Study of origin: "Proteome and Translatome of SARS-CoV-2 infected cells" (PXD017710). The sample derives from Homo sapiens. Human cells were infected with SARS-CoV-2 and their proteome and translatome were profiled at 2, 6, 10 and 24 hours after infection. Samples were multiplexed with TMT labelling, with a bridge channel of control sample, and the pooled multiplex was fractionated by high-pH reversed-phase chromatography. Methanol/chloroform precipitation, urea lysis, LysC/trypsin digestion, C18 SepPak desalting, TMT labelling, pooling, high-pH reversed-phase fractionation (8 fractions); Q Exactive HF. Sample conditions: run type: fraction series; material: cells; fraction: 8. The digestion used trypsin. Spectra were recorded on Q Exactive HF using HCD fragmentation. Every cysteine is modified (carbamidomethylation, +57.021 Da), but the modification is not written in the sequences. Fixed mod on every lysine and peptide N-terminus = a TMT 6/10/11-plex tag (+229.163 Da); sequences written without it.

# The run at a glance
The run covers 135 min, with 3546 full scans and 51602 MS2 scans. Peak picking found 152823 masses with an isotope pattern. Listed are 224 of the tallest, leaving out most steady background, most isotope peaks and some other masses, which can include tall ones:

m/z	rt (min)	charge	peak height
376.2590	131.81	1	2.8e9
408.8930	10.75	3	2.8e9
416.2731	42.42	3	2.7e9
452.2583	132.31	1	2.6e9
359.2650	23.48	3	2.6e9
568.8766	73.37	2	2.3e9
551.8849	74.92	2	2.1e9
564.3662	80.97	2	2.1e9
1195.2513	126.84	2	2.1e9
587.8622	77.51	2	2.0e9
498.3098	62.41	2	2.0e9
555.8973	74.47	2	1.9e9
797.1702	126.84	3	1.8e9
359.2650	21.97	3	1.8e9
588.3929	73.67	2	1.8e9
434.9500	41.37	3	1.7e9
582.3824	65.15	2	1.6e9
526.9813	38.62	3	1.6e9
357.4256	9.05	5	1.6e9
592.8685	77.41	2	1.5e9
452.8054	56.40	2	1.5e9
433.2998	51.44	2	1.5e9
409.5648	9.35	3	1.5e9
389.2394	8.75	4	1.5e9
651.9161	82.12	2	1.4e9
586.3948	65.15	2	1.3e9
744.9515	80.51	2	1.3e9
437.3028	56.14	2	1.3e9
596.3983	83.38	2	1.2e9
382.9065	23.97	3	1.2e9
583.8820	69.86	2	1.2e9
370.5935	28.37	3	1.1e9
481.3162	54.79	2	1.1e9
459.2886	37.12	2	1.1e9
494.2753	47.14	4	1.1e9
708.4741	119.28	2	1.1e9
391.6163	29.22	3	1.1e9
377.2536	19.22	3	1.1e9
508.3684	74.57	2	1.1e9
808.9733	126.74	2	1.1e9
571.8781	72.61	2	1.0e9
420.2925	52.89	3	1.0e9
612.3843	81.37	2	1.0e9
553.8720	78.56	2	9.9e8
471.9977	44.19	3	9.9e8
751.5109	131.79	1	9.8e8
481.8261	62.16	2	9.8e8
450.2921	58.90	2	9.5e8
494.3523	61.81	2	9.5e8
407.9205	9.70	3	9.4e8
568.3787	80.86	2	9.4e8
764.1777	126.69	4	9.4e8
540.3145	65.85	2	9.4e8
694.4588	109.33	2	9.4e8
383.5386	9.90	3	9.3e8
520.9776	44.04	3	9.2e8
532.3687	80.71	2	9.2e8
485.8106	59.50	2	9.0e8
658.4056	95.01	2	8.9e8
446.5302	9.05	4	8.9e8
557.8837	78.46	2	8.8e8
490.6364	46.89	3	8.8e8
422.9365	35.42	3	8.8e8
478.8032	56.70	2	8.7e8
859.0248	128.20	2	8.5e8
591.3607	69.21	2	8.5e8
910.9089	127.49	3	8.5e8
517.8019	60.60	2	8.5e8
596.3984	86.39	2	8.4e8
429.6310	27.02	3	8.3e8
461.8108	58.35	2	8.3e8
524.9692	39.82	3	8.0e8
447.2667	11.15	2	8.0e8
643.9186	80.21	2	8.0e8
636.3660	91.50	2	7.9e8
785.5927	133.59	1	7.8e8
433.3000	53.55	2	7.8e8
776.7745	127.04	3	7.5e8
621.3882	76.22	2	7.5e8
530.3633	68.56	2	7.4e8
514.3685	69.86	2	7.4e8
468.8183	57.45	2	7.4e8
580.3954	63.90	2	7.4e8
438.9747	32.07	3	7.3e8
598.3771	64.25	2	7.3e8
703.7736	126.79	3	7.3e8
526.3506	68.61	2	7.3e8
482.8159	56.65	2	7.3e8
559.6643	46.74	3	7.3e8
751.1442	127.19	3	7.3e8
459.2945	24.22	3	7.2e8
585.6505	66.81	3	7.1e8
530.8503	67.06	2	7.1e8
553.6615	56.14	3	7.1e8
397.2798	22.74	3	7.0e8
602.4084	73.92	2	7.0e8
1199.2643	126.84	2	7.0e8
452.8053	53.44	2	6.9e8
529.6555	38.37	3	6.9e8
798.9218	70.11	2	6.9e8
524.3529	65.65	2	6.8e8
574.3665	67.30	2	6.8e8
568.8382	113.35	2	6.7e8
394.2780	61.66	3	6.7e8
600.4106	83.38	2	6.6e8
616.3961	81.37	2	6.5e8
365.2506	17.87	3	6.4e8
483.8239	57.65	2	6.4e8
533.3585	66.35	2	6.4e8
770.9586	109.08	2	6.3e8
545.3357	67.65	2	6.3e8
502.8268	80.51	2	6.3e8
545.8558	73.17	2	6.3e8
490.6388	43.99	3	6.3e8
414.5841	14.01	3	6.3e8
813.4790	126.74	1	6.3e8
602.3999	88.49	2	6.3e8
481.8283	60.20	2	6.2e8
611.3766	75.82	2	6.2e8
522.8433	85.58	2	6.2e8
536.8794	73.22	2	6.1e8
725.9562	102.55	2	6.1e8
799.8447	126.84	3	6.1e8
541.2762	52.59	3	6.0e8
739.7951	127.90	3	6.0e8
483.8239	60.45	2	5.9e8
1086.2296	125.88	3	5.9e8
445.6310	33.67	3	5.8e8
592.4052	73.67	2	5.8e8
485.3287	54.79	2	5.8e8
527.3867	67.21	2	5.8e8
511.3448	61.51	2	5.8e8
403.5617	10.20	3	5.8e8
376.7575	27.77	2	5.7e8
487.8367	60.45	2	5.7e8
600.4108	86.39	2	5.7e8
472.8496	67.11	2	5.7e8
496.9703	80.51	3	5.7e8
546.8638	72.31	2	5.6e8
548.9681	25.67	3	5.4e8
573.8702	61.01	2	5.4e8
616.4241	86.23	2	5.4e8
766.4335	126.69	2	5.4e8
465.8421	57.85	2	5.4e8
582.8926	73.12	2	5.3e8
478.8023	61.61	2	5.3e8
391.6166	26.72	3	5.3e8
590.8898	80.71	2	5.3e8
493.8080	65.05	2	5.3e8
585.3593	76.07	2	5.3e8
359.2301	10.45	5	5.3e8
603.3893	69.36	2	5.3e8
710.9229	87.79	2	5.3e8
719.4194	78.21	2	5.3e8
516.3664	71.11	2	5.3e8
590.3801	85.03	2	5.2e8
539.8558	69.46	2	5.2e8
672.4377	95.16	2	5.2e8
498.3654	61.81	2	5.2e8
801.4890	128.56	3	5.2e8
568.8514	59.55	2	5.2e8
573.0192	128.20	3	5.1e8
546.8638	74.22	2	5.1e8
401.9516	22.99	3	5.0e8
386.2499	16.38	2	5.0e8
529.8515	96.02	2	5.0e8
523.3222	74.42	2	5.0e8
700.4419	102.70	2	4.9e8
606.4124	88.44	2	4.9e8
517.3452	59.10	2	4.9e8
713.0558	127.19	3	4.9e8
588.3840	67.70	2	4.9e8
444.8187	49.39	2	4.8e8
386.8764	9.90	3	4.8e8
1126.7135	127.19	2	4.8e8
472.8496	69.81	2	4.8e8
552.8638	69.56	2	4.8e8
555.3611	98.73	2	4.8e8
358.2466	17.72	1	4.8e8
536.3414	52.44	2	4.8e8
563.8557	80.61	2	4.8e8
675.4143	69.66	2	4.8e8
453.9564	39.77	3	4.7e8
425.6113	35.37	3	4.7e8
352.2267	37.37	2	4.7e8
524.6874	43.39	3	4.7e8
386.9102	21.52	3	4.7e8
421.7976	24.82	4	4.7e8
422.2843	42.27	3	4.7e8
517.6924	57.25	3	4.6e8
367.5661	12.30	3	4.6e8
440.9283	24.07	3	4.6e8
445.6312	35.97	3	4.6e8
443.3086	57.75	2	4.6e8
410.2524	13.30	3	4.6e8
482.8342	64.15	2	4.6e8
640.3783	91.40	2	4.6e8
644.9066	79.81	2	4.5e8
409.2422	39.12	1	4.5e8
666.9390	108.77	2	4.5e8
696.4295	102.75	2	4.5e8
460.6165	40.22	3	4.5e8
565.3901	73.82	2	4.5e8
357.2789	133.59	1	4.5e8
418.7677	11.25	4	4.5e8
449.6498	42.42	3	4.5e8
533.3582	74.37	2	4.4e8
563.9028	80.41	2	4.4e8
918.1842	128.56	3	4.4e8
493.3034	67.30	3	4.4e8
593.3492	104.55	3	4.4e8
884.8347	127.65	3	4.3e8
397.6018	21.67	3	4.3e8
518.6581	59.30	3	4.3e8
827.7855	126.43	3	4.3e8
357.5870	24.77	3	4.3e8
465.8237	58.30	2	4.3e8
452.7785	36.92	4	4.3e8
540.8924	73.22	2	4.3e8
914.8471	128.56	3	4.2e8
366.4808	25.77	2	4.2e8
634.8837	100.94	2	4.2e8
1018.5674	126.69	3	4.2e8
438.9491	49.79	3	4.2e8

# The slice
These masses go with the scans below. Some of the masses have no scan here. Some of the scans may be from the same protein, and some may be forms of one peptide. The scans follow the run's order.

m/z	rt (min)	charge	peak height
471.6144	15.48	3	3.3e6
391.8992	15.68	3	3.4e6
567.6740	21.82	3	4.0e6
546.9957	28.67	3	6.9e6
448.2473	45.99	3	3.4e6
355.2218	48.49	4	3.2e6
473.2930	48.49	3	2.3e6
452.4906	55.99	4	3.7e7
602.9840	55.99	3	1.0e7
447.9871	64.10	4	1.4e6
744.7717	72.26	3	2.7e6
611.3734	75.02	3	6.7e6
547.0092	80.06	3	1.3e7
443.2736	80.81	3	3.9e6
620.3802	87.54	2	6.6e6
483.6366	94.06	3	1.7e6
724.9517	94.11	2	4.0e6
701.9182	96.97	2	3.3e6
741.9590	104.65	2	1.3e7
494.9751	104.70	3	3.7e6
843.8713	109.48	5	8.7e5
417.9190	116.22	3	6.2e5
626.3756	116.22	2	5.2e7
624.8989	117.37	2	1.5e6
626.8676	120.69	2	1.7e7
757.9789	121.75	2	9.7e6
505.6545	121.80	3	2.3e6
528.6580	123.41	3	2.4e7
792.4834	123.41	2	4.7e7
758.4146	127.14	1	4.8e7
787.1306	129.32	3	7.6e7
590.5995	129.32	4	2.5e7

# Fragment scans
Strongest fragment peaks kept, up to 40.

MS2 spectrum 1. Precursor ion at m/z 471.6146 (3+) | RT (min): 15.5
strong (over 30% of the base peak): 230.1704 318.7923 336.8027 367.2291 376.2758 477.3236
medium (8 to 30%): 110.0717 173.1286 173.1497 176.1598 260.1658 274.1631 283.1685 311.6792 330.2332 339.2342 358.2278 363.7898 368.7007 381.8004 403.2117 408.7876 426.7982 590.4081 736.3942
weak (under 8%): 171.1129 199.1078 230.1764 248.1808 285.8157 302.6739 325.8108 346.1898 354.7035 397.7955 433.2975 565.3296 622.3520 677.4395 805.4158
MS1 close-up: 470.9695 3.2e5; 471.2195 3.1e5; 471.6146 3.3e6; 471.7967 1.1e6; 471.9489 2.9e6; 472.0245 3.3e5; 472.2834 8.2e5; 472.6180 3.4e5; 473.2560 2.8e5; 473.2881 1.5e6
Assigned peaks: 376.2758 [y1 +K], 477.3236 [y2 +T], 590.4081 [y3 +I], 677.4395 [y4 +S], 367.2291 [b1 +H], 565.3296 [b3 +PT], 283.1685 [b3++], 622.3520 [b4 +G], 311.6792 [b4++], 736.3942 [b5 +N], 368.7007 [b5++], 274.1631 [b3-H2O++], 302.6739 [b4-H2O++], 805.4158 [b6-H2O], 403.2117 [b6-H2O++], 339.2342 [a1], 171.1129 [int(PT-CO)], 199.1078 [int(PT)], 110.0717 [imm H], 230.1704 [tag ion]
Rank 1: HPTGNSITK, 99%

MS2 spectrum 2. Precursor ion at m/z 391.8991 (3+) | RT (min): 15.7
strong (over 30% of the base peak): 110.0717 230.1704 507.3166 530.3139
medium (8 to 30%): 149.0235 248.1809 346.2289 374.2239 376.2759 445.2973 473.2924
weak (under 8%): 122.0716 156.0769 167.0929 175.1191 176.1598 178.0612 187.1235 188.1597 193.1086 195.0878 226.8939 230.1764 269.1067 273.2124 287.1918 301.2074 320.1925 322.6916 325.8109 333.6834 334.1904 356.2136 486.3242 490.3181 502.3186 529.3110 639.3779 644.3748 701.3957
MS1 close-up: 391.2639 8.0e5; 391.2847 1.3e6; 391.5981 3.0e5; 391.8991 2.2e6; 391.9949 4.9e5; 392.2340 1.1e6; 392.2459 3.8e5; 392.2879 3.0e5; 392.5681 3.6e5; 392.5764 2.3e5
Assigned peaks: 376.2759 [y1 +K], 507.3166 [y2 +M], 644.3748 [y3 +H], 322.6916 [y3++], 701.3957 [y4 +G], 287.1918 [b1 +G], 374.2239 [b2 +S], 473.2924 [b3 +V], 530.3139 [b4 +G], 334.1904 [b5++ +H], 356.2136 [b2-H2O], 346.2289 [a2], 445.2973 [a3], 502.3186 [a4], 167.0929 [int(GH-CO)], 195.0878 [int(GH)], 269.1067 [int(HM)], 110.0717 [imm H], 230.1704 [tag ion]
Rank 1: GSVGHMK, 99%

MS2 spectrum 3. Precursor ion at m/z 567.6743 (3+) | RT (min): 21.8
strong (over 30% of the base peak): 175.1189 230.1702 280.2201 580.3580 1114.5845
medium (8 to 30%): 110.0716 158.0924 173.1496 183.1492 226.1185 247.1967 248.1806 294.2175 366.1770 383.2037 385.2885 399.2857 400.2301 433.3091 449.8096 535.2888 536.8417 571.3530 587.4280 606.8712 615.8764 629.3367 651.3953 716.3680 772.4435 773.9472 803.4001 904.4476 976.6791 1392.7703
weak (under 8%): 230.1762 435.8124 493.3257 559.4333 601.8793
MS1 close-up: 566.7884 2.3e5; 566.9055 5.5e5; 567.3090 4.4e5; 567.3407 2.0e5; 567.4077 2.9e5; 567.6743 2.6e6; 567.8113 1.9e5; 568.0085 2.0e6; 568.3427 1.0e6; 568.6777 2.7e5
Assigned peaks: 175.1189 [y1 +R], 400.2301 [y3 +PQ], 629.3367 [y6 +SAA], 716.3680 [y7 +S], 803.4001 [y8 +S], 904.4476 [y9 +T], 1114.5845 [y11 +PL], 587.4280 [b1 +K], 294.2175 [b1++], 399.2857 [b3++ +PL], 449.8096 [b4++ +T], 493.3257 [b5++ +S], 536.8417 [b6++ +S], 580.3580 [b7++ +S], 615.8764 [b8++ +A], 651.3953 [b9++ +A], 158.0924 [y1-NH3], 383.2037 [y3-NH3], 571.3530 [b7-H2O++], 606.8712 [b8-H2O++], 559.4333 [a1], 226.1185 [int(PQ)], 230.1702 [tag ion]
Rank 1: KPLTSSSAAPQR, 90%

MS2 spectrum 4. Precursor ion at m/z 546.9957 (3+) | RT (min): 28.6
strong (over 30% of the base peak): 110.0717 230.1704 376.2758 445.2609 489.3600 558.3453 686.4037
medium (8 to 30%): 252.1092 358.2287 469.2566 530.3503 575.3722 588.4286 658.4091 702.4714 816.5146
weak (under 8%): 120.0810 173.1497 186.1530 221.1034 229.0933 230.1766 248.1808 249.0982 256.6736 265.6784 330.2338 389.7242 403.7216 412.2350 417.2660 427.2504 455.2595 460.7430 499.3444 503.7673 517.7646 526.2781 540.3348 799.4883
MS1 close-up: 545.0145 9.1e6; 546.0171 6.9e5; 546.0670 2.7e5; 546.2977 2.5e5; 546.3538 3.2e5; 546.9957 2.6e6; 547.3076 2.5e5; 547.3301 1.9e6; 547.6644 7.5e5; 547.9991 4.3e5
Assigned peaks: 376.2758 [y1 +K], 489.3600 [y2 +L], 588.4286 [y3 +V], 702.4714 [y4 +N], 816.5146 [y5 +N], 358.2287 [b1 +Q], 445.2609 [b2 +S], 558.3453 [b3 +I], 686.4037 [b4 +Q], 412.2350 [b5++ +H], 469.2566 [b6++ +N], 526.2781 [b7++ +N], 799.4883 [y5-NH3], 427.2504 [b2-H2O], 540.3348 [b3-H2O], 403.7216 [b5-NH3++], 460.7430 [b6-NH3++], 517.7646 [b7-NH3++], 330.2338 [a1], 417.2660 [a2], 530.3503 [a3], 658.4091 [a4], 229.0933 [int(NN)], 252.1092 [int(HN)], 110.0717 [imm H], 230.1704 [tag ion]
Rank 1: QSIQHNNVLK, 99%

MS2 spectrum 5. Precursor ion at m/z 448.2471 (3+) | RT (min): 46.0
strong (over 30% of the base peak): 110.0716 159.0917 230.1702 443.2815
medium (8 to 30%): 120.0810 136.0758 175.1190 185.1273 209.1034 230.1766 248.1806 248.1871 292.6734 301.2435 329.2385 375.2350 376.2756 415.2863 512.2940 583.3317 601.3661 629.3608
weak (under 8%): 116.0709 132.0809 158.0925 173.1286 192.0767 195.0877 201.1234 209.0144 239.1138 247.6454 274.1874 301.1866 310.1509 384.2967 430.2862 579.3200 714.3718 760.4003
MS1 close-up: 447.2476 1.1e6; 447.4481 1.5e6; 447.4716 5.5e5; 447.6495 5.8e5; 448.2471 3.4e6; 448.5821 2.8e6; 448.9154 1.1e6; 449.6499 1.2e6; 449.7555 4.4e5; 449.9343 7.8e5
Assigned peaks: 175.1190 [y1 +R], 274.1874 [y2 +V], 375.2350 [y3 +T], 512.2940 [y4 +H], 583.3317 [y5 +A], 714.3718 [y6 +M], 329.2385 [b1 +V], 443.2815 [b2 +N], 629.3608 [b3 +W], 760.4003 [b4 +M], 158.0925 [y1-NH3], 247.6454 [y4-H2O++], 301.2435 [a1], 415.2863 [a2], 601.3661 [a3], 173.1286 [int(TV-CO)], 201.1234 [int(TV)], 209.1034 [int(AH)], 239.1138 [int(HT)], 310.1509 [int(AHT)], 110.0716 [imm H], 159.0917 [imm W], 230.1702 [tag ion]
Rank 1: VNWMAHTVR, 99%

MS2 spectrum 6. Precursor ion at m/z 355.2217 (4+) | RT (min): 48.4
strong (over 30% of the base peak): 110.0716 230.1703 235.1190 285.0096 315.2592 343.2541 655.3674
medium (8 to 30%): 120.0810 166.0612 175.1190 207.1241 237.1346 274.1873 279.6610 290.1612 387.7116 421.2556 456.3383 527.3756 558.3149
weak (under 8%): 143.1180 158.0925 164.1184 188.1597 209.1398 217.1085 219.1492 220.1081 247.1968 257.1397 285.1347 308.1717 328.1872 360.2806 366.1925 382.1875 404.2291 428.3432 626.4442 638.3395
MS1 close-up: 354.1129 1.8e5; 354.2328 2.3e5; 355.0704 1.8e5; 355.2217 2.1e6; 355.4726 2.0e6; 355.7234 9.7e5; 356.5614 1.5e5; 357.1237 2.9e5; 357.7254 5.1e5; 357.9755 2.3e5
Assigned peaks: 175.1190 [y1 +R], 274.1873 [y2 +V], 421.2556 [y3 +F], 558.3149 [y4 +H], 279.6610 [y4++], 655.3674 [y5 +P], 328.1872 [y5++], 343.2541 [b1 +I], 456.3383 [b2 +I], 527.3756 [b3 +A], 626.4442 [b4 +V], 158.0925 [y1-NH3], 404.2291 [y3-NH3], 638.3395 [y5-NH3], 315.2592 [a1], 428.3432 [a2], 207.1241 [int(HP-CO)], 209.1398 [int(VH-CO)], 235.1190 [int(HP)], 237.1346 [int(VH)], 257.1397 [int(HF-CO)], 285.1347 [int(HF)], 308.1717 [int(AVH)], 382.1875 [int(PHF)], 110.0716 [imm H], 120.0810 [imm F], 230.1703 [tag ion]
Rank 1: IIAVHPHFVR, 99%

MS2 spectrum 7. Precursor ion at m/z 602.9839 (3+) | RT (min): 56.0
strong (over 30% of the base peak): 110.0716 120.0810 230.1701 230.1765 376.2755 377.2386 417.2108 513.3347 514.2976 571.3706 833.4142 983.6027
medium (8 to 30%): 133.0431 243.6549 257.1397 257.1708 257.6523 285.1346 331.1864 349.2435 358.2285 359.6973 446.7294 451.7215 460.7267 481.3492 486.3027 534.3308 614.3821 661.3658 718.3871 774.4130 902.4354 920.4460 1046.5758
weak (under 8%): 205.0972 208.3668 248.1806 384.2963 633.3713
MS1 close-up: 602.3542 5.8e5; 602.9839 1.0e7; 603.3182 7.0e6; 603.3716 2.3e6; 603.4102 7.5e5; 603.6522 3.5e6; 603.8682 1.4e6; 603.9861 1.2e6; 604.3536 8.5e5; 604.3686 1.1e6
Assigned peaks: 376.2755 [y1 +K], 513.3347 [y2 +H], 257.1708 [y2++], 614.3821 [y3 +T], 774.4130 [y4 +C], 377.2386 [b1 +F], 514.2976 [b2 +H], 257.6523 [b2++], 661.3658 [b3 +F], 331.1864 [b3++], 718.3871 [b4 +G], 359.6973 [b4++], 833.4142 [b5 +D], 417.2108 [b5++], 920.4460 [b6 +S], 460.7267 [b6++], 902.4354 [b6-H2O], 451.7215 [b6-H2O++], 349.2435 [a1], 486.3027 [a2], 633.3713 [a3], 205.0972 [int(FG)], 257.1397 [int(HF-CO)], 285.1346 [int(HF)], 110.0716 [imm H], 120.0810 [imm F], 133.0431 [imm C(cam)], 230.1701 [tag ion]
Rank 1: FHFGDSLCTHK, 99%

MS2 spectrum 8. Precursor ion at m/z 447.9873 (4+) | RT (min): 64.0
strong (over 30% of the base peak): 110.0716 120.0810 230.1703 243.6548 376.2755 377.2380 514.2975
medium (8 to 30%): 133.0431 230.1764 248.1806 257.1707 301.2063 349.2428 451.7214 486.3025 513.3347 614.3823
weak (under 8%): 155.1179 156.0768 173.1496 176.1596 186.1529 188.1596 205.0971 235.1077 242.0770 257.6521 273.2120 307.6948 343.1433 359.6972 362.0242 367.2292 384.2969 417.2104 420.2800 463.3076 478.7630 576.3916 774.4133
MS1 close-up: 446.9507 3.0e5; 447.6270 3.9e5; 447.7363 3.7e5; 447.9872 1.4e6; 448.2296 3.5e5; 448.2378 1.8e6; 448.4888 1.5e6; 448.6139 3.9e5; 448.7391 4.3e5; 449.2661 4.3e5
Against scan 7, the neutral mass is about 18.01 Da lighter. Shared peaks include scan 7's b2++, b4++, b5++, y1, y2, y2++, y3 and y4. Moved by the same mass, divided by the ion's charge: scan 7's b6++ to 451.7214.
Assigned peaks: 376.2755 [y1 +K], 513.3347 [y2 +H], 257.1707 [y2++], 614.3823 [y3 +T], 307.6948 [y3++], 774.4133 [y4 +C], 478.7630 [y6++ +S[Dehydrated]L], 377.2380 [b1 +F], 514.2975 [b2 +H], 257.6521 [b2++], 359.6972 [b4++ +FG], 417.2104 [b5++ +D], 451.7214 [b6++ +S[Dehydrated]], 349.2428 [a1], 486.3025 [a2], 205.0971 [int(FG)], 242.0770 [int(GDS[Dehydrated])], 343.1433 [int(S[Dehydrated]LC)], 110.0716 [imm H], 120.0810 [imm F], 133.0431 [imm C(cam)], 230.1703 [tag ion]
Rank 1: FHFGDS[Dehydrated]LCTHK, 90%

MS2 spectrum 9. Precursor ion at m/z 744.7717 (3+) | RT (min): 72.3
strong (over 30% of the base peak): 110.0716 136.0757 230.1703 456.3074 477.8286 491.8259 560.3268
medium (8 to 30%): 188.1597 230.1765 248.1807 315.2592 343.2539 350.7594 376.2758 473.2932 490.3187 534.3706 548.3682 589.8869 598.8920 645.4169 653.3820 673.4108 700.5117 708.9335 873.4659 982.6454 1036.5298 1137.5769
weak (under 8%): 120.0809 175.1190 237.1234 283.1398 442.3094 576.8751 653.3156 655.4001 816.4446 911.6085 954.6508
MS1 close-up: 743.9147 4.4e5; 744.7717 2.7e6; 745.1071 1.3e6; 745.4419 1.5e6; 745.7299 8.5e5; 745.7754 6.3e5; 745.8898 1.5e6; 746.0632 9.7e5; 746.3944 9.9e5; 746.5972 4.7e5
Assigned peaks: 376.2758 [y1 +K], 490.3187 [y2 +N], 653.3820 [y3 +Y], 816.4446 [y4 +Y], 873.4659 [y5 +G], 1036.5298 [y6 +Y], 1137.5769 [y7 +T], 343.2539 [b1 +I], 700.5117 [b2 +K], 350.7594 [b2++], 911.6085 [b4 +PN], 456.3074 [b4++], 982.6454 [b5 +A], 491.8259 [b5++], 548.3682 [b6++ +I], 598.8920 [b7++ +T], 708.9335 [b9++ +YG], 473.2932 [y2-NH3], 589.8869 [b7-H2O++], 315.2592 [a1], 954.6508 [a5], 283.1398 [int(PNA)], 136.0757 [imm Y], 230.1703 [tag ion]
Rank 1: IKPNAITYGYYNK, 99%

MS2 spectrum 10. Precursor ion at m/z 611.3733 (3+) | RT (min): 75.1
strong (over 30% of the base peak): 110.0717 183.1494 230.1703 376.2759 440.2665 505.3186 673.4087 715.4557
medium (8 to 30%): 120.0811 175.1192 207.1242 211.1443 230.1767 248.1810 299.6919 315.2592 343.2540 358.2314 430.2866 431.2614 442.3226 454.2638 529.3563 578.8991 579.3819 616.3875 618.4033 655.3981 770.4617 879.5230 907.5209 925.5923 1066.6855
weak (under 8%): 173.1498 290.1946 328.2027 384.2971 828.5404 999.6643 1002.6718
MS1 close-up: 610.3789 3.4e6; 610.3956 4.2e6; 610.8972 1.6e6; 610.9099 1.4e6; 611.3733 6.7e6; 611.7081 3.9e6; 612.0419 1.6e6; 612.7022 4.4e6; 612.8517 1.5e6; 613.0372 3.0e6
Assigned peaks: 376.2759 [y1 +K], 505.3186 [y2 +E], 618.4033 [y3 +I], 715.4557 [y4 +P], 358.2314 [y4++], 828.5404 [y5 +L], 925.5923 [y6 +P], 343.2540 [b1 +L], 430.2866 [b2 +S], 529.3563 [b3 +V], 616.3875 [b4 +S], 673.4087 [b5 +G], 770.4617 [b6 +P], 907.5209 [b7 +H], 454.2638 [b7++], 655.3981 [b5-H2O], 315.2592 [a1], 879.5230 [a7], 183.1494 [int(PL-CO)], 211.1443 [int(PL)], 110.0717 [imm H], 230.1703 [tag ion]
Rank 1: LSVSGPHPLPIEK, 99%

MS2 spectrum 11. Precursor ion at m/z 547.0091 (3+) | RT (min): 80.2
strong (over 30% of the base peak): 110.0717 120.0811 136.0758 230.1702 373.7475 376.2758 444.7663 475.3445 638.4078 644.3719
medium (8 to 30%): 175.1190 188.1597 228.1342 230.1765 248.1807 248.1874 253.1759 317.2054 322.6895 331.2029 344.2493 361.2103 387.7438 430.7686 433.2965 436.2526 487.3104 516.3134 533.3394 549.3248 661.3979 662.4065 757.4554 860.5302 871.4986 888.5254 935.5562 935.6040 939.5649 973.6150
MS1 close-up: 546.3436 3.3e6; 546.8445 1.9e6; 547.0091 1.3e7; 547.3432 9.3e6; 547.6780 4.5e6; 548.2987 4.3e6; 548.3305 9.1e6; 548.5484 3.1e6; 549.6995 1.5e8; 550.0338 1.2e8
Assigned peaks: 376.2758 [y1 +K], 475.3445 [y2 +V], 638.4078 [y3 +Y], 533.3394 [b2 +RF], 661.3979 [b3 +Q], 331.2029 [b3++], 387.7438 [b4++ +I], 888.5254 [b5 +N], 444.7663 [b5++], 516.3134 [b2-NH3], 644.3719 [b3-NH3], 322.6895 [b3-NH3++], 757.4554 [b4-NH3], 871.4986 [b5-NH3], 436.2526 [b5-NH3++], 860.5302 [a5], 228.1342 [int(IN)], 120.0811 [imm F], 136.0758 [imm Y], 230.1702 [tag ion]
Rank 1: RFQINIYVK, 99%

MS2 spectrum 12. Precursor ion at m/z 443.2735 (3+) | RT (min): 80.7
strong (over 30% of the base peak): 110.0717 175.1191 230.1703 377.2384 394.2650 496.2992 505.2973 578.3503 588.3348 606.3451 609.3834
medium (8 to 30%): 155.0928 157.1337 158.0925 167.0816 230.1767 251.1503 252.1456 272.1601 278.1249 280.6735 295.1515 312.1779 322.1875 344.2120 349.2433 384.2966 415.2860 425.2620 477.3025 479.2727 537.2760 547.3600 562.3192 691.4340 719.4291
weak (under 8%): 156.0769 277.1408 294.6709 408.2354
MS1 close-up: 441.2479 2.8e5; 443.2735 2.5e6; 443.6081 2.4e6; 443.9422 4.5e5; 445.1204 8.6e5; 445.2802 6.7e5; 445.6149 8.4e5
Assigned peaks: 175.1191 [y1 +R], 312.1779 [y2 +H], 425.2620 [y3 +I], 344.2120 [b1 +N], 158.0925 [y1-NH3], 295.1515 [y2-NH3], 408.2354 [y3-NH3], 110.0717 [imm H], 230.1703 [tag ion]
Rank 1: NMAKIHR, 70%

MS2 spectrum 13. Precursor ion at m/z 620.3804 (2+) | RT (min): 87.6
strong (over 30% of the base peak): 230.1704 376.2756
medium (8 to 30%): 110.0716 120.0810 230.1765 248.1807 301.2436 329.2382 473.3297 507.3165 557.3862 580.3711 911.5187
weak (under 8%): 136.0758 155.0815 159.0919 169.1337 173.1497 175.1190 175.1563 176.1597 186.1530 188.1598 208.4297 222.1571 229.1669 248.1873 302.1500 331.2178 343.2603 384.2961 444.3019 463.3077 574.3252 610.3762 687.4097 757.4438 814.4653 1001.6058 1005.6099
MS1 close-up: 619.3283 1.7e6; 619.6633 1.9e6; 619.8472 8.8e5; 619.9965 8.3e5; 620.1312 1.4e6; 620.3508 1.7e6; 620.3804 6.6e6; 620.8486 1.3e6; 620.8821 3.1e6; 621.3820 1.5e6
Assigned peaks: 376.2756 [y1 +K], 463.3077 [y2 +S], 610.3762 [y3 +F], 757.4438 [y4 +F], 814.4653 [y5 +G], 911.5187 [y6 +P], 329.2382 [b1 +V], 301.2436 [a1], 302.1500 [int(PGF)], 120.0810 [imm F], 230.1704 [tag ion]
Rank 1: VPGFFSK, 99%

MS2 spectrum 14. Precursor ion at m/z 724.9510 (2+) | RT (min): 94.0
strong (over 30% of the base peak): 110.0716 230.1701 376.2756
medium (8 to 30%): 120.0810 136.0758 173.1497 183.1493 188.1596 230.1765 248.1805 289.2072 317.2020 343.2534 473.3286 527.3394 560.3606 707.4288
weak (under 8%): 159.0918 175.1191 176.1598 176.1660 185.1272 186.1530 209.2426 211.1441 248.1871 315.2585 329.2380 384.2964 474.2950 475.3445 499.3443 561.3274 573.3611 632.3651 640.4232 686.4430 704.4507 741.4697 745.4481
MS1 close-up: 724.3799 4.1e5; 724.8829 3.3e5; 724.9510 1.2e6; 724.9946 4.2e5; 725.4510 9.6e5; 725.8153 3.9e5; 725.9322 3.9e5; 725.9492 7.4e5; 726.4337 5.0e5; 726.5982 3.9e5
Assigned peaks: 376.2756 [y1 +K], 475.3445 [y2 +V], 704.4507 [y4 +TQ], 343.2534 [b1 +L], 474.2950 [b2 +M], 561.3274 [b3 +S], 632.3651 [b4 +A], 745.4481 [b5 +L], 686.4430 [y4-H2O], 315.2585 [a1], 230.1701 [tag ion]
Rank 1: LMSALTQVK, 99%

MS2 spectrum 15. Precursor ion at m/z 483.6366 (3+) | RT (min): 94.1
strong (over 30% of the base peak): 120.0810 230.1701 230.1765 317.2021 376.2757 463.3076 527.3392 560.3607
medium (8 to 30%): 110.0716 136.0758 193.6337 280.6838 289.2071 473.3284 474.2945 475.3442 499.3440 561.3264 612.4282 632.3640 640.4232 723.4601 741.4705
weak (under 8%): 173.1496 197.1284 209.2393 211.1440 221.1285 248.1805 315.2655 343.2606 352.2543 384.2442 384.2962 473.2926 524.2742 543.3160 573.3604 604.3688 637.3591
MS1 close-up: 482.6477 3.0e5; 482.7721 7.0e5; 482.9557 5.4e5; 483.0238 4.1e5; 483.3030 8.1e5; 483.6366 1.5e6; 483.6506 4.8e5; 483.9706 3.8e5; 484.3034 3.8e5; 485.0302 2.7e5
Same neutral mass as scan 14, in a different charge state and at about the same time. The peaks in common include that scan's b2, b3, b4, y1 and y2.
Assigned peaks: 376.2757 [y1 +K], 475.3442 [y2 +V], 474.2945 [b2 +LM], 561.3264 [b3 +S], 632.3640 [b4 +A], 543.3160 [b3-H2O], 604.3688 [a4], 230.1701 [tag ion]
Rank 1: LMSALTQVK, 95%
Probably mixed in: SPLLTFPSK, 3+, precursor 483.30. Ions: 463.3076 [y2], 527.3392 [b3], 560.3607 [y3], 640.4232 [b4], 741.4705 [b5]

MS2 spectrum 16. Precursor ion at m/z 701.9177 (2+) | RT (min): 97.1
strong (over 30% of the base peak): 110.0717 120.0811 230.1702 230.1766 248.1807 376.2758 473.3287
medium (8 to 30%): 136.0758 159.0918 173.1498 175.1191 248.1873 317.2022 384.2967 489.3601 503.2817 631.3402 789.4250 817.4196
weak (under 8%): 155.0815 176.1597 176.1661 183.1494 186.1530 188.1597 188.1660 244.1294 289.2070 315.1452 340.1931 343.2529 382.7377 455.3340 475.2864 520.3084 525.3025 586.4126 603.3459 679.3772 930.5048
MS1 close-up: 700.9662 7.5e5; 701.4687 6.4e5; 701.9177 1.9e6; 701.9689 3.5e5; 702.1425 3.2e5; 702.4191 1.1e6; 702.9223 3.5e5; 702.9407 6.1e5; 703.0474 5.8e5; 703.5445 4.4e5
Assigned peaks: 376.2758 [y1 +K], 473.3287 [y2 +P], 586.4126 [y3 +L], 317.2022 [b1 +S], 503.2817 [b2 +W], 631.3402 [b3 +Q], 817.4196 [b4 +W], 930.5048 [b5 +L], 289.2070 [a1], 475.2864 [a2], 603.3459 [a3], 789.4250 [a4], 159.0918 [imm W], 230.1702 [tag ion]
Rank 1: SWQWLPK, 99%

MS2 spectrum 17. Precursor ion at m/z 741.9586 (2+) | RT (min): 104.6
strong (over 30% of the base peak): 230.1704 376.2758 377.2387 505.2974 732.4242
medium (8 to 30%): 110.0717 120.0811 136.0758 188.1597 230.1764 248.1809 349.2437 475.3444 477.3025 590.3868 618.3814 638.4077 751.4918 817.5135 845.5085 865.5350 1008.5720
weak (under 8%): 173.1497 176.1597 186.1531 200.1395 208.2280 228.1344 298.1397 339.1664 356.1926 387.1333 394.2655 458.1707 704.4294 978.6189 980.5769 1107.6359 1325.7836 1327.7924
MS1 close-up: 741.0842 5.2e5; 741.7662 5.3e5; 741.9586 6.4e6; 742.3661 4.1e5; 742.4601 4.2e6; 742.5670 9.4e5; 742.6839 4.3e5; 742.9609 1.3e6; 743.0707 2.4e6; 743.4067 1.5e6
Compared with scan 11, the neutral mass is about 156.10 Da lighter. Recurring here: scan 11's y1, y2 and y3. Moved by the same mass: that scan's b2 to 377.2387 (b1 here), b3 to 505.2974 (b2 here), b5 to 732.4242 (b4 here).
Assigned peaks: 376.2758 [y1 +K], 475.3444 [y2 +V], 638.4077 [y3 +Y], 751.4918 [y4 +I], 865.5350 [y5 +N], 978.6189 [y6 +I], 377.2387 [b1 +F], 505.2974 [b2 +Q], 618.3814 [b3 +I], 732.4242 [b4 +N], 845.5085 [b5 +I], 1008.5720 [b6 +Y], 1107.6359 [b7 +V], 349.2437 [a1], 477.3025 [a2], 590.3868 [a3], 704.4294 [a4], 817.5135 [a5], 980.5769 [a6], 200.1395 [int(IN-CO)], 228.1344 [int(IN)], 356.1926 [int(QIN)], 120.0811 [imm F], 136.0758 [imm Y], 230.1704 [tag ion]
Rank 1: FQINIYVK, 99%

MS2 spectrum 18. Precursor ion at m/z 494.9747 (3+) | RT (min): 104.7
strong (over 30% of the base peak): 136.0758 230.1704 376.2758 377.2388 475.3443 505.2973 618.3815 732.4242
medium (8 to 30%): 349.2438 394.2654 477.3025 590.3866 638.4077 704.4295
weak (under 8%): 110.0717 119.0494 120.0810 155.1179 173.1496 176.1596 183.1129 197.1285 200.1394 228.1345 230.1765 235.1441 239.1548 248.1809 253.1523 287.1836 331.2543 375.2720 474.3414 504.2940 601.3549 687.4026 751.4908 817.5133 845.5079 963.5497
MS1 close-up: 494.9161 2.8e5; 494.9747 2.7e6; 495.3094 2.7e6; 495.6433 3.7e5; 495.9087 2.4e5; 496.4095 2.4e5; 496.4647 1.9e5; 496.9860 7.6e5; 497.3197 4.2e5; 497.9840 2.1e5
Same neutral mass as scan 17, in a different charge state and at about the same time. Recurring here: scan 17's b2, b3, b4, b5, y1, y2, y3 and y4.
Assigned peaks: 376.2758 [y1 +K], 475.3443 [y2 +V], 638.4077 [y3 +Y], 751.4908 [y4 +I], 377.2388 [b1 +F], 505.2973 [b2 +Q], 618.3815 [b3 +I], 732.4242 [b4 +N], 845.5079 [b5 +I], 601.3549 [b3-NH3], 349.2438 [a1], 477.3025 [a2], 590.3866 [a3], 704.4295 [a4], 817.5133 [a5], 200.1394 [int(IN-CO)], 228.1345 [int(IN)], 120.0810 [imm F], 136.0758 [imm Y], 230.1704 [tag ion]
Rank 1: FQINIYVK, 99%

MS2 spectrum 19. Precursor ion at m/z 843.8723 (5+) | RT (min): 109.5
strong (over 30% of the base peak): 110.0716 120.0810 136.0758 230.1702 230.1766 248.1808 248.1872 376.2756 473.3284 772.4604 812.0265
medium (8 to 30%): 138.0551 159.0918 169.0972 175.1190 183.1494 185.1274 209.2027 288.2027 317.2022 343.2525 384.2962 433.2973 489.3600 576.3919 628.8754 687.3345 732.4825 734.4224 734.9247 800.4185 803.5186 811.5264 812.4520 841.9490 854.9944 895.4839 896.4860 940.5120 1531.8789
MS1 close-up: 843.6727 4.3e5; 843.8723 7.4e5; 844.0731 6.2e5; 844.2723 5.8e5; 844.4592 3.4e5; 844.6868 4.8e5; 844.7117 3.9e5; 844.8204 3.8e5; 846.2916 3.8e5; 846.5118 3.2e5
Assigned peaks: 376.2756 [y1 +K], 473.3284 [y2 +P], 772.4604 [y5 +PAM], 812.4520 [y12++], 628.8754 [b9++], 734.4224 [b12++ +PGG], 854.9944 [b14++ +LQ], 110.0716 [imm H], 120.0810 [imm F], 136.0758 [imm Y], 230.1702 [tag ion], 734.9247 [b12++ 13C]
Rank 1: RPLHPALNQPGGLQPLSFQNPVYHLNNPIPAMPK picked at isotope +1, 60%

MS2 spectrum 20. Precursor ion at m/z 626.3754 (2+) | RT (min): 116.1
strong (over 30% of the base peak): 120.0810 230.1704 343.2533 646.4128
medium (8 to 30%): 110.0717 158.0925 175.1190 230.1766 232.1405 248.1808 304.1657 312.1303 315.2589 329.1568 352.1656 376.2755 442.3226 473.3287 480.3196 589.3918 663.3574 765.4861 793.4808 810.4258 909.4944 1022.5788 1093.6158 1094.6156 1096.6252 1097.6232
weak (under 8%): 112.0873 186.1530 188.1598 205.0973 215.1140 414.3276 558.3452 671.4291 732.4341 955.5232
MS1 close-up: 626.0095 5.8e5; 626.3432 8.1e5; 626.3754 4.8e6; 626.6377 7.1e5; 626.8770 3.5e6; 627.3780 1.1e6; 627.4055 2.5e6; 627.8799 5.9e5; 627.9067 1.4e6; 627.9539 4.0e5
Assigned peaks: 175.1190 [y1 +R], 232.1405 [y2 +G], 663.3574 [y6], 810.4258 [y7 +F], 909.4944 [y8 +V], 343.2533 [b1 +L], 442.3226 [b2 +V], 589.3918 [b3 +F], 646.4128 [b4 +G], 793.4808 [b5 +F], 158.0925 [y1-NH3], 215.1140 [y2-NH3], 329.1568 [y3-NH3], 315.2589 [a1], 414.3276 [a2], 765.4861 [a5], 205.0973 [int(FG)], 304.1657 [int(VFG)], 352.1656 [int(FGF)], 112.0873 [imm R-NH3], 120.0810 [imm F], 230.1704 [tag ion]
Rank 1: LVFGFLNGR, 99%

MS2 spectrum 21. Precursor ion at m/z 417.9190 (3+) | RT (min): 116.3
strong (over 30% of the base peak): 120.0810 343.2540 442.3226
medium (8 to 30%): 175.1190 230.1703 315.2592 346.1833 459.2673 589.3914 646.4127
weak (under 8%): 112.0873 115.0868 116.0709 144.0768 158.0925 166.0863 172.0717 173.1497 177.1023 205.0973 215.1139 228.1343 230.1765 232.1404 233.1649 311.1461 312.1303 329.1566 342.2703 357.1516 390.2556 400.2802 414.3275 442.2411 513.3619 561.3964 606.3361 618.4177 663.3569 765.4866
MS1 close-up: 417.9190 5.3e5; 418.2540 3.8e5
Same neutral mass as scan 20, in a different charge state and at about the same time. Shared peaks include scan 20's b1, b2, b3, b4, y1, y2 and y6.
Assigned peaks: 175.1190 [y1 +R], 232.1404 [y2 +G], 346.1833 [y3 +N], 459.2673 [y4 +L], 606.3361 [y5 +F], 663.3569 [y6 +G], 343.2540 [b1 +L], 442.3226 [b2 +V], 589.3914 [b3 +F], 646.4127 [b4 +G], 158.0925 [y1-NH3], 215.1139 [y2-NH3], 329.1566 [y3-NH3], 442.2411 [y4-NH3], 315.2592 [a1], 414.3275 [a2], 561.3964 [a3], 618.4177 [a4], 144.0768 [int(NG-CO)], 172.0717 [int(NG)], 177.1023 [int(FG-CO)], 205.0973 [int(FG)], 228.1343 [int(LN)], 112.0873 [imm R-NH3], 120.0810 [imm F], 230.1703 [tag ion]
Rank 1: LVFGFLNGR, 99%

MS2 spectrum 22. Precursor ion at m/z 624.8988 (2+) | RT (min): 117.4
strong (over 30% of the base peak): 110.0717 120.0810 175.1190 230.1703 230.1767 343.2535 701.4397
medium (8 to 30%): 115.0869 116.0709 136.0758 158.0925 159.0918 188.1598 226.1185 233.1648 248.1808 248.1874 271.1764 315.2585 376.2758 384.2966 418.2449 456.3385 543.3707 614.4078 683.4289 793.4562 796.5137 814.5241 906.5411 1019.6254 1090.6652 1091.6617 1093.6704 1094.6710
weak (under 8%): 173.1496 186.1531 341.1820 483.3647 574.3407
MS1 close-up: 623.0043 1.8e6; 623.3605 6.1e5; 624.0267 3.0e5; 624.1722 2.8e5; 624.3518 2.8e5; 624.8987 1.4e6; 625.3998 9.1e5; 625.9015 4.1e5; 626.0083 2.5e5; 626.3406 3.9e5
Assigned peaks: 175.1190 [y1 +R], 793.4562 [y7], 906.5411 [y8 +I], 343.2535 [b1 +L], 456.3385 [b2 +I], 543.3707 [b3 +S], 614.4078 [b4 +A], 701.4397 [b5 +S], 814.5241 [b6 +L], 158.0925 [y1-NH3], 271.1764 [y2-NH3], 418.2449 [y3-NH3], 683.4289 [b5-H2O], 796.5137 [b6-H2O], 315.2585 [a1], 120.0810 [imm F], 230.1703 [tag ion]
Rank 1: LISASLFLR, 99%

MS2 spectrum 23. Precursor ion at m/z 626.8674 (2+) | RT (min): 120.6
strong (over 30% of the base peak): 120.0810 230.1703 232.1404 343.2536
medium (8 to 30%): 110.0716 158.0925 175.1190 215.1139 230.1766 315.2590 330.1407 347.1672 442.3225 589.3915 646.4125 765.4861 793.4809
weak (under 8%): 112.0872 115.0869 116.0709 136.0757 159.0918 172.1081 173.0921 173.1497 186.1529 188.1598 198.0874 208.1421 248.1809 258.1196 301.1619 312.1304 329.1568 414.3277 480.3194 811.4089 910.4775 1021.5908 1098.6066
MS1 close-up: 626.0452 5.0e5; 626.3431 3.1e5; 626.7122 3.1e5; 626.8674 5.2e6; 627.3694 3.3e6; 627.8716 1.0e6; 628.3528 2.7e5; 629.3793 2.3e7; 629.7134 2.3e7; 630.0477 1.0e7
Compared with scan 20, the neutral mass is about 0.98 Da heavier. Recurring here: scan 20's b1, b2, b3, b4, b5, y1 and y2. Shifted by that mass: scan 20's y7 to 811.4089, y8 to 910.4775.
Assigned peaks: 175.1190 [y1 +R], 232.1404 [y2 +G], 347.1672 [y3 +N[Deamidated]], 811.4089 [y7], 910.4775 [y8 +V], 343.2536 [b1 +L], 442.3225 [b2 +V], 589.3915 [b3 +F], 646.4125 [b4 +G], 793.4809 [b5 +F], 1021.5908 [b7 +LN[Deamidated]], 158.0925 [y1-NH3], 215.1139 [y2-NH3], 329.1568 [y3-H2O], 330.1407 [y3-NH3], 315.2590 [a1], 414.3277 [a2], 765.4861 [a5], 112.0872 [imm R-NH3], 120.0810 [imm F], 230.1703 [tag ion]
Rank 1: LVFGFLN[Deamidated]GR, 99%

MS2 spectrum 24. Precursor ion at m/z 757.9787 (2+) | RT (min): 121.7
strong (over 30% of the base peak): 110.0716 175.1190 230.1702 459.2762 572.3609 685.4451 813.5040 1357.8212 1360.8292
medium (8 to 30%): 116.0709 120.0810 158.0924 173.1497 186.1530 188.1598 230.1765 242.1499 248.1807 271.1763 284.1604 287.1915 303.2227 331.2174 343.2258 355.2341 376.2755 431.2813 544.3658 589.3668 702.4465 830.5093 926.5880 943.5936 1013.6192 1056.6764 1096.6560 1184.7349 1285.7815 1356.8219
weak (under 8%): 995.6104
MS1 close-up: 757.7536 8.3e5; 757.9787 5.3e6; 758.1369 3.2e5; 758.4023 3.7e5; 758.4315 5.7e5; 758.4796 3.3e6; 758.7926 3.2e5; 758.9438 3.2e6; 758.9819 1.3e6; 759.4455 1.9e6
Assigned peaks: 175.1190 [y1 +R], 589.3668 [y5], 702.4465 [y6 +L], 830.5093 [y7 +Q], 943.5936 [y8 +I], 1056.6764 [y9 +L], 1184.7349 [y10 +Q], 331.2174 [b1 +T], 459.2762 [b2 +Q], 572.3609 [b3 +L], 685.4451 [b4 +I], 813.5040 [b5 +Q], 926.5880 [b6 +L], 1013.6192 [b7 +S], 158.0924 [y1-NH3], 271.1763 [y2-NH3], 995.6104 [b7-H2O], 1096.6560 [b8-H2O], 303.2227 [a1], 431.2813 [a2], 544.3658 [a3], 242.1499 [int(QL)], 355.2341 [int(QLI)], 230.1702 [tag ion]
Rank 1: TQLIQLSTLLR, 99%

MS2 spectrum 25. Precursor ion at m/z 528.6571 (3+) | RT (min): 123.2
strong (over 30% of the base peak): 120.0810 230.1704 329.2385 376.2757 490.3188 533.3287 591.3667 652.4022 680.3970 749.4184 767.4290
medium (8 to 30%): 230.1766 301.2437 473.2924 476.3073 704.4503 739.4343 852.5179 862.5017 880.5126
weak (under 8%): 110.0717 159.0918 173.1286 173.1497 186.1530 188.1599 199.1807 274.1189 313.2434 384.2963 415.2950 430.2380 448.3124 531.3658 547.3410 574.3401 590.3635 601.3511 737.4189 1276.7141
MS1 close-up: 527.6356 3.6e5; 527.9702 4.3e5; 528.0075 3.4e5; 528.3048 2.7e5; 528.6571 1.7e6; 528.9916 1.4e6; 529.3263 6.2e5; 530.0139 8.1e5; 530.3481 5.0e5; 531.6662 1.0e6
Assigned peaks: 376.2757 [y1 +K], 490.3188 [y2 +N], 591.3667 [y3 +T], 704.4503 [y4 +I], 329.2385 [b1 +V], 476.3073 [b2 +F], 533.3287 [b3 +G], 680.3970 [b4 +F], 767.4290 [b5 +S], 880.5126 [b6 +L], 473.2924 [y2-NH3], 574.3401 [y3-NH3], 749.4184 [b5-H2O], 862.5017 [b6-H2O], 301.2437 [a1], 448.3124 [a2], 652.4022 [a4], 739.4343 [a5], 852.5179 [a6], 120.0810 [imm F], 230.1704 [tag ion]
Rank 1: VFGFSLITNK, 99%

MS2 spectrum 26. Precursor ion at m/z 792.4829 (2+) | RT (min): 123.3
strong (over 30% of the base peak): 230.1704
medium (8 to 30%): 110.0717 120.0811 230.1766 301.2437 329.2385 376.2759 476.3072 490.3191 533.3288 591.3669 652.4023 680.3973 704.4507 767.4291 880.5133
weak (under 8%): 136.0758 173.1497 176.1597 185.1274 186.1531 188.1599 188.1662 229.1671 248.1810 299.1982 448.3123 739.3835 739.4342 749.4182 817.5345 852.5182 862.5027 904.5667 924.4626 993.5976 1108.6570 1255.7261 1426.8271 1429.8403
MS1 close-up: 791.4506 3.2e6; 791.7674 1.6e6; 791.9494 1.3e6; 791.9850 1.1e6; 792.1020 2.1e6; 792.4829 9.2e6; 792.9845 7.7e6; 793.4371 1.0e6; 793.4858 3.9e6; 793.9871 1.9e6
Same neutral mass as scan 25, at another charge and at about the same time. Shared peaks include scan 25's b3, b4, b5, b6, y1, y2, y3 and y4.
Assigned peaks: 376.2759 [y1 +K], 490.3191 [y2 +N], 591.3669 [y3 +T], 704.4507 [y4 +I], 817.5345 [y5 +L], 904.5667 [y6 +S], 1108.6570 [y8 +GF], 1255.7261 [y9 +F], 329.2385 [b1 +V], 476.3072 [b2 +F], 533.3288 [b3 +G], 680.3973 [b4 +F], 767.4291 [b5 +S], 880.5133 [b6 +L], 993.5976 [b7 +I], 749.4182 [b5-H2O], 862.5027 [b6-H2O], 301.2437 [a1], 448.3123 [a2], 652.4023 [a4], 739.4342 [a5], 852.5182 [a6], 120.0811 [imm F], 230.1704 [tag ion]
Rank 1: VFGFSLITNK, 99%

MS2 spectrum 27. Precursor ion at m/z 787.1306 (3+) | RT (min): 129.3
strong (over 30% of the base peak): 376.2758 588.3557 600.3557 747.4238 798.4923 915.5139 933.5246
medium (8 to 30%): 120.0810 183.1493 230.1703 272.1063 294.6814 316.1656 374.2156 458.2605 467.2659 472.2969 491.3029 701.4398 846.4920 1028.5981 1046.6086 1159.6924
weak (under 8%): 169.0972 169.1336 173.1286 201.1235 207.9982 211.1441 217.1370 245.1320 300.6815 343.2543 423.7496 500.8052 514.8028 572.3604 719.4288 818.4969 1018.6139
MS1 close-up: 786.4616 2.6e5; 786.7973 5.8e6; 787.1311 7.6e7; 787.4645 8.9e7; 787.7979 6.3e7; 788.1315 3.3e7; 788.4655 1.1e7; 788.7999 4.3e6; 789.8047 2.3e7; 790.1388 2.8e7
Assigned peaks: 376.2758 [y1 +K], 491.3029 [y2 +D], 588.3557 [y3 +P], 294.6814 [y3++], 701.4398 [y4 +L], 798.4923 [y5 +P], 343.2543 [b1 +L], 472.2969 [b2 +E], 600.3557 [b3 +Q], 747.4238 [b4 +F], 846.4920 [b5 +V], 933.5246 [b6 +S], 1046.6086 [b7 +I], 1159.6924 [b8 +L], 915.5139 [b6-H2O], 1028.5981 [b7-H2O], 572.3604 [a3], 719.4288 [a4], 818.4969 [a5], 1018.6139 [a7], 173.1286 [int(SI-CO)], 183.1493 [int(IP-CO)], 201.1235 [int(SI)], 211.1441 [int(IP)], 217.1370 [int(LM-CO)], 245.1320 [int(LM)], 120.0810 [imm F], 230.1703 [tag ion]
Rank 1: LEQFVSILMASIPLPDK, 99%

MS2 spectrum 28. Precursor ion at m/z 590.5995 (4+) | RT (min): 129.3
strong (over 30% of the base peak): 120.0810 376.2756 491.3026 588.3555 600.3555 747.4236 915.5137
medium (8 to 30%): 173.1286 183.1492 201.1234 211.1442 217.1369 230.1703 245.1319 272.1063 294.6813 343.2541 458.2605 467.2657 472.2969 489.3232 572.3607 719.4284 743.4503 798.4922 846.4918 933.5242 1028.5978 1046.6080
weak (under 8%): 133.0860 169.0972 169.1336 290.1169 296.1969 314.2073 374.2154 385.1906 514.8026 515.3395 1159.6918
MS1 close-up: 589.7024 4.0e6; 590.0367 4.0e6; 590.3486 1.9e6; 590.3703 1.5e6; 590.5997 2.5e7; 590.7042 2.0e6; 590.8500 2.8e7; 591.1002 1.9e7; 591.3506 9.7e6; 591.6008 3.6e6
The same neutral mass as scan 27, at another charge and at about the same time. The peaks in common include that scan's b6, b7, b8, y1, y2, y3, y3++ and y5.
Assigned peaks: 376.2756 [y1 +K], 491.3026 [y2 +D], 588.3555 [y3 +P], 294.6813 [y3++], 798.4922 [y5 +PL], 343.2541 [b1 +L], 472.2969 [b2 +E], 600.3555 [b3 +Q], 747.4236 [b4 +F], 846.4918 [b5 +V], 933.5242 [b6 +S], 1046.6080 [b7 +I], 1159.6918 [b8 +L], 915.5137 [b6-H2O], 1028.5978 [b7-H2O], 572.3607 [a3], 719.4284 [a4], 173.1286 [int(SI-CO)], 183.1492 [int(IP-CO)], 201.1234 [int(SI)], 211.1442 [int(IP)], 217.1369 [int(LM-CO)], 245.1319 [int(LM)], 272.1063 [int(MAS-H2O)], 290.1169 [int(MAS)], 296.1969 [int(SIL-H2O)], 314.2073 [int(SIL)], 120.0810 [imm F], 230.1703 [tag ion]
Rank 1: LEQFVSILMASIPLPDK, 99%

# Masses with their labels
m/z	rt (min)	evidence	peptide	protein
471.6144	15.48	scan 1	HPTGNSITK	DENND4C
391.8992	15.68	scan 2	GSVGHMK	PIK3CB
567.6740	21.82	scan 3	KPLTSSSAAPQR	MAPRE1
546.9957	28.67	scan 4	QSIQHNNVLK	DENND4C
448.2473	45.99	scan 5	VNWMAHTVR	PIK3CB
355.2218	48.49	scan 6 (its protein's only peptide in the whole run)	IIAVHPHFVR	VPS41 (rests on one peptide)
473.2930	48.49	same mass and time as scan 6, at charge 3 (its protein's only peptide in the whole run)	IIAVHPHFVR	VPS41 (rests on one peptide)
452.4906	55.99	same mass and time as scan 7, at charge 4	FHFGDSLCTHK	PMPCB
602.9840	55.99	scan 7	FHFGDSLCTHK	PMPCB
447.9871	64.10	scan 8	FHFGDS[Dehydrated]LCTHK	PMPCB
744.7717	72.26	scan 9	IKPNAITYGYYNK	DENND4C
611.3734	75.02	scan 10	LSVSGPHPLPIEK	DENND4C
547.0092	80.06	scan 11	RFQINIYVK	SCARB2
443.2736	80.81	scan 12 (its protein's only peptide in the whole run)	NMAKIHR (uncertain)	CEP128, if the peptide is right (rests on one peptide)
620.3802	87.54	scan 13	VPGFFSK	RASAL2
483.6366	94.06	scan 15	LMSALTQVK	RASAL2
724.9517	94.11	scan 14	LMSALTQVK	RASAL2
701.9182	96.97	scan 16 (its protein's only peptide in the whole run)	SWQWLPK	BRD1 (rests on one peptide)
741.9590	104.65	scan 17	FQINIYVK	SCARB2
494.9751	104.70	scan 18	FQINIYVK	SCARB2
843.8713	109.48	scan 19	RPLHPALNQPGGLQPLSFQNPVYHLNNPIPAMPK picked at isotope +1 (uncertain)	RASAL2, if the peptide is right
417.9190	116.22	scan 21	LVFGFLNGR	PNP
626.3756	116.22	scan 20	LVFGFLNGR	PNP
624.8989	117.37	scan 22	LISASLFLR	RASAL2 (or a close relative)
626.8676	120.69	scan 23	LVFGFLN[Deamidated]GR	PNP
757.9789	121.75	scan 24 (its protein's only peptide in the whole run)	TQLIQLSTLLR	TBC1D15 (rests on one peptide)
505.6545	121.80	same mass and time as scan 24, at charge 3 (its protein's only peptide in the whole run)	TQLIQLSTLLR	TBC1D15 (rests on one peptide)
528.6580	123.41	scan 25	VFGFSLITNK	PNP
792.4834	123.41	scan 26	VFGFSLITNK	PNP
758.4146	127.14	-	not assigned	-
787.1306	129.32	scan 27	LEQFVSILMASIPLPDK	PNP
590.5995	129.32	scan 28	LEQFVSILMASIPLPDK	PNP

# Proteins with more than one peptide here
- Scans 1, 4, 9 and 10: 4 peptides of DENN domain-containing protein 4C (DENND4C, Q5VZ89). These scans cover residues 335-347, 732-740, 851-863 and 1817-1826 of its 1909 residues.
- Scans 2 and 5: 2 peptides of Phosphatidylinositol 4,5-bisphosphate 3-kinase catalytic subunit beta isoform (PIK3CB, P42338). These scans cover residues 701-707 and 1057-1065 of its 1070 residues.
- Scans 11, 17 and 18: 2 peptides of Lysosome membrane protein 2 (SCARB2, Q14108). These scans cover residues 382-390 of its 478 residues.
- Scans 13, 14, 15 and 22: 3 peptides of Ras GTPase-activating protein nGAP (RASAL2, Q9UJF2). These scans cover residues 39-45, 472-480 and 1099-1107 of its 1139 residues. 1 of the peptides could also come from a close relative. Scan 19 may belong here too.
- Scans 20, 21, 23, 25, 26, 27 and 28: 3 peptides of Purine nucleoside phosphorylase (PNP, P00491). These scans cover residues 68-76, 235-244 and 271-287 of its 289 residues.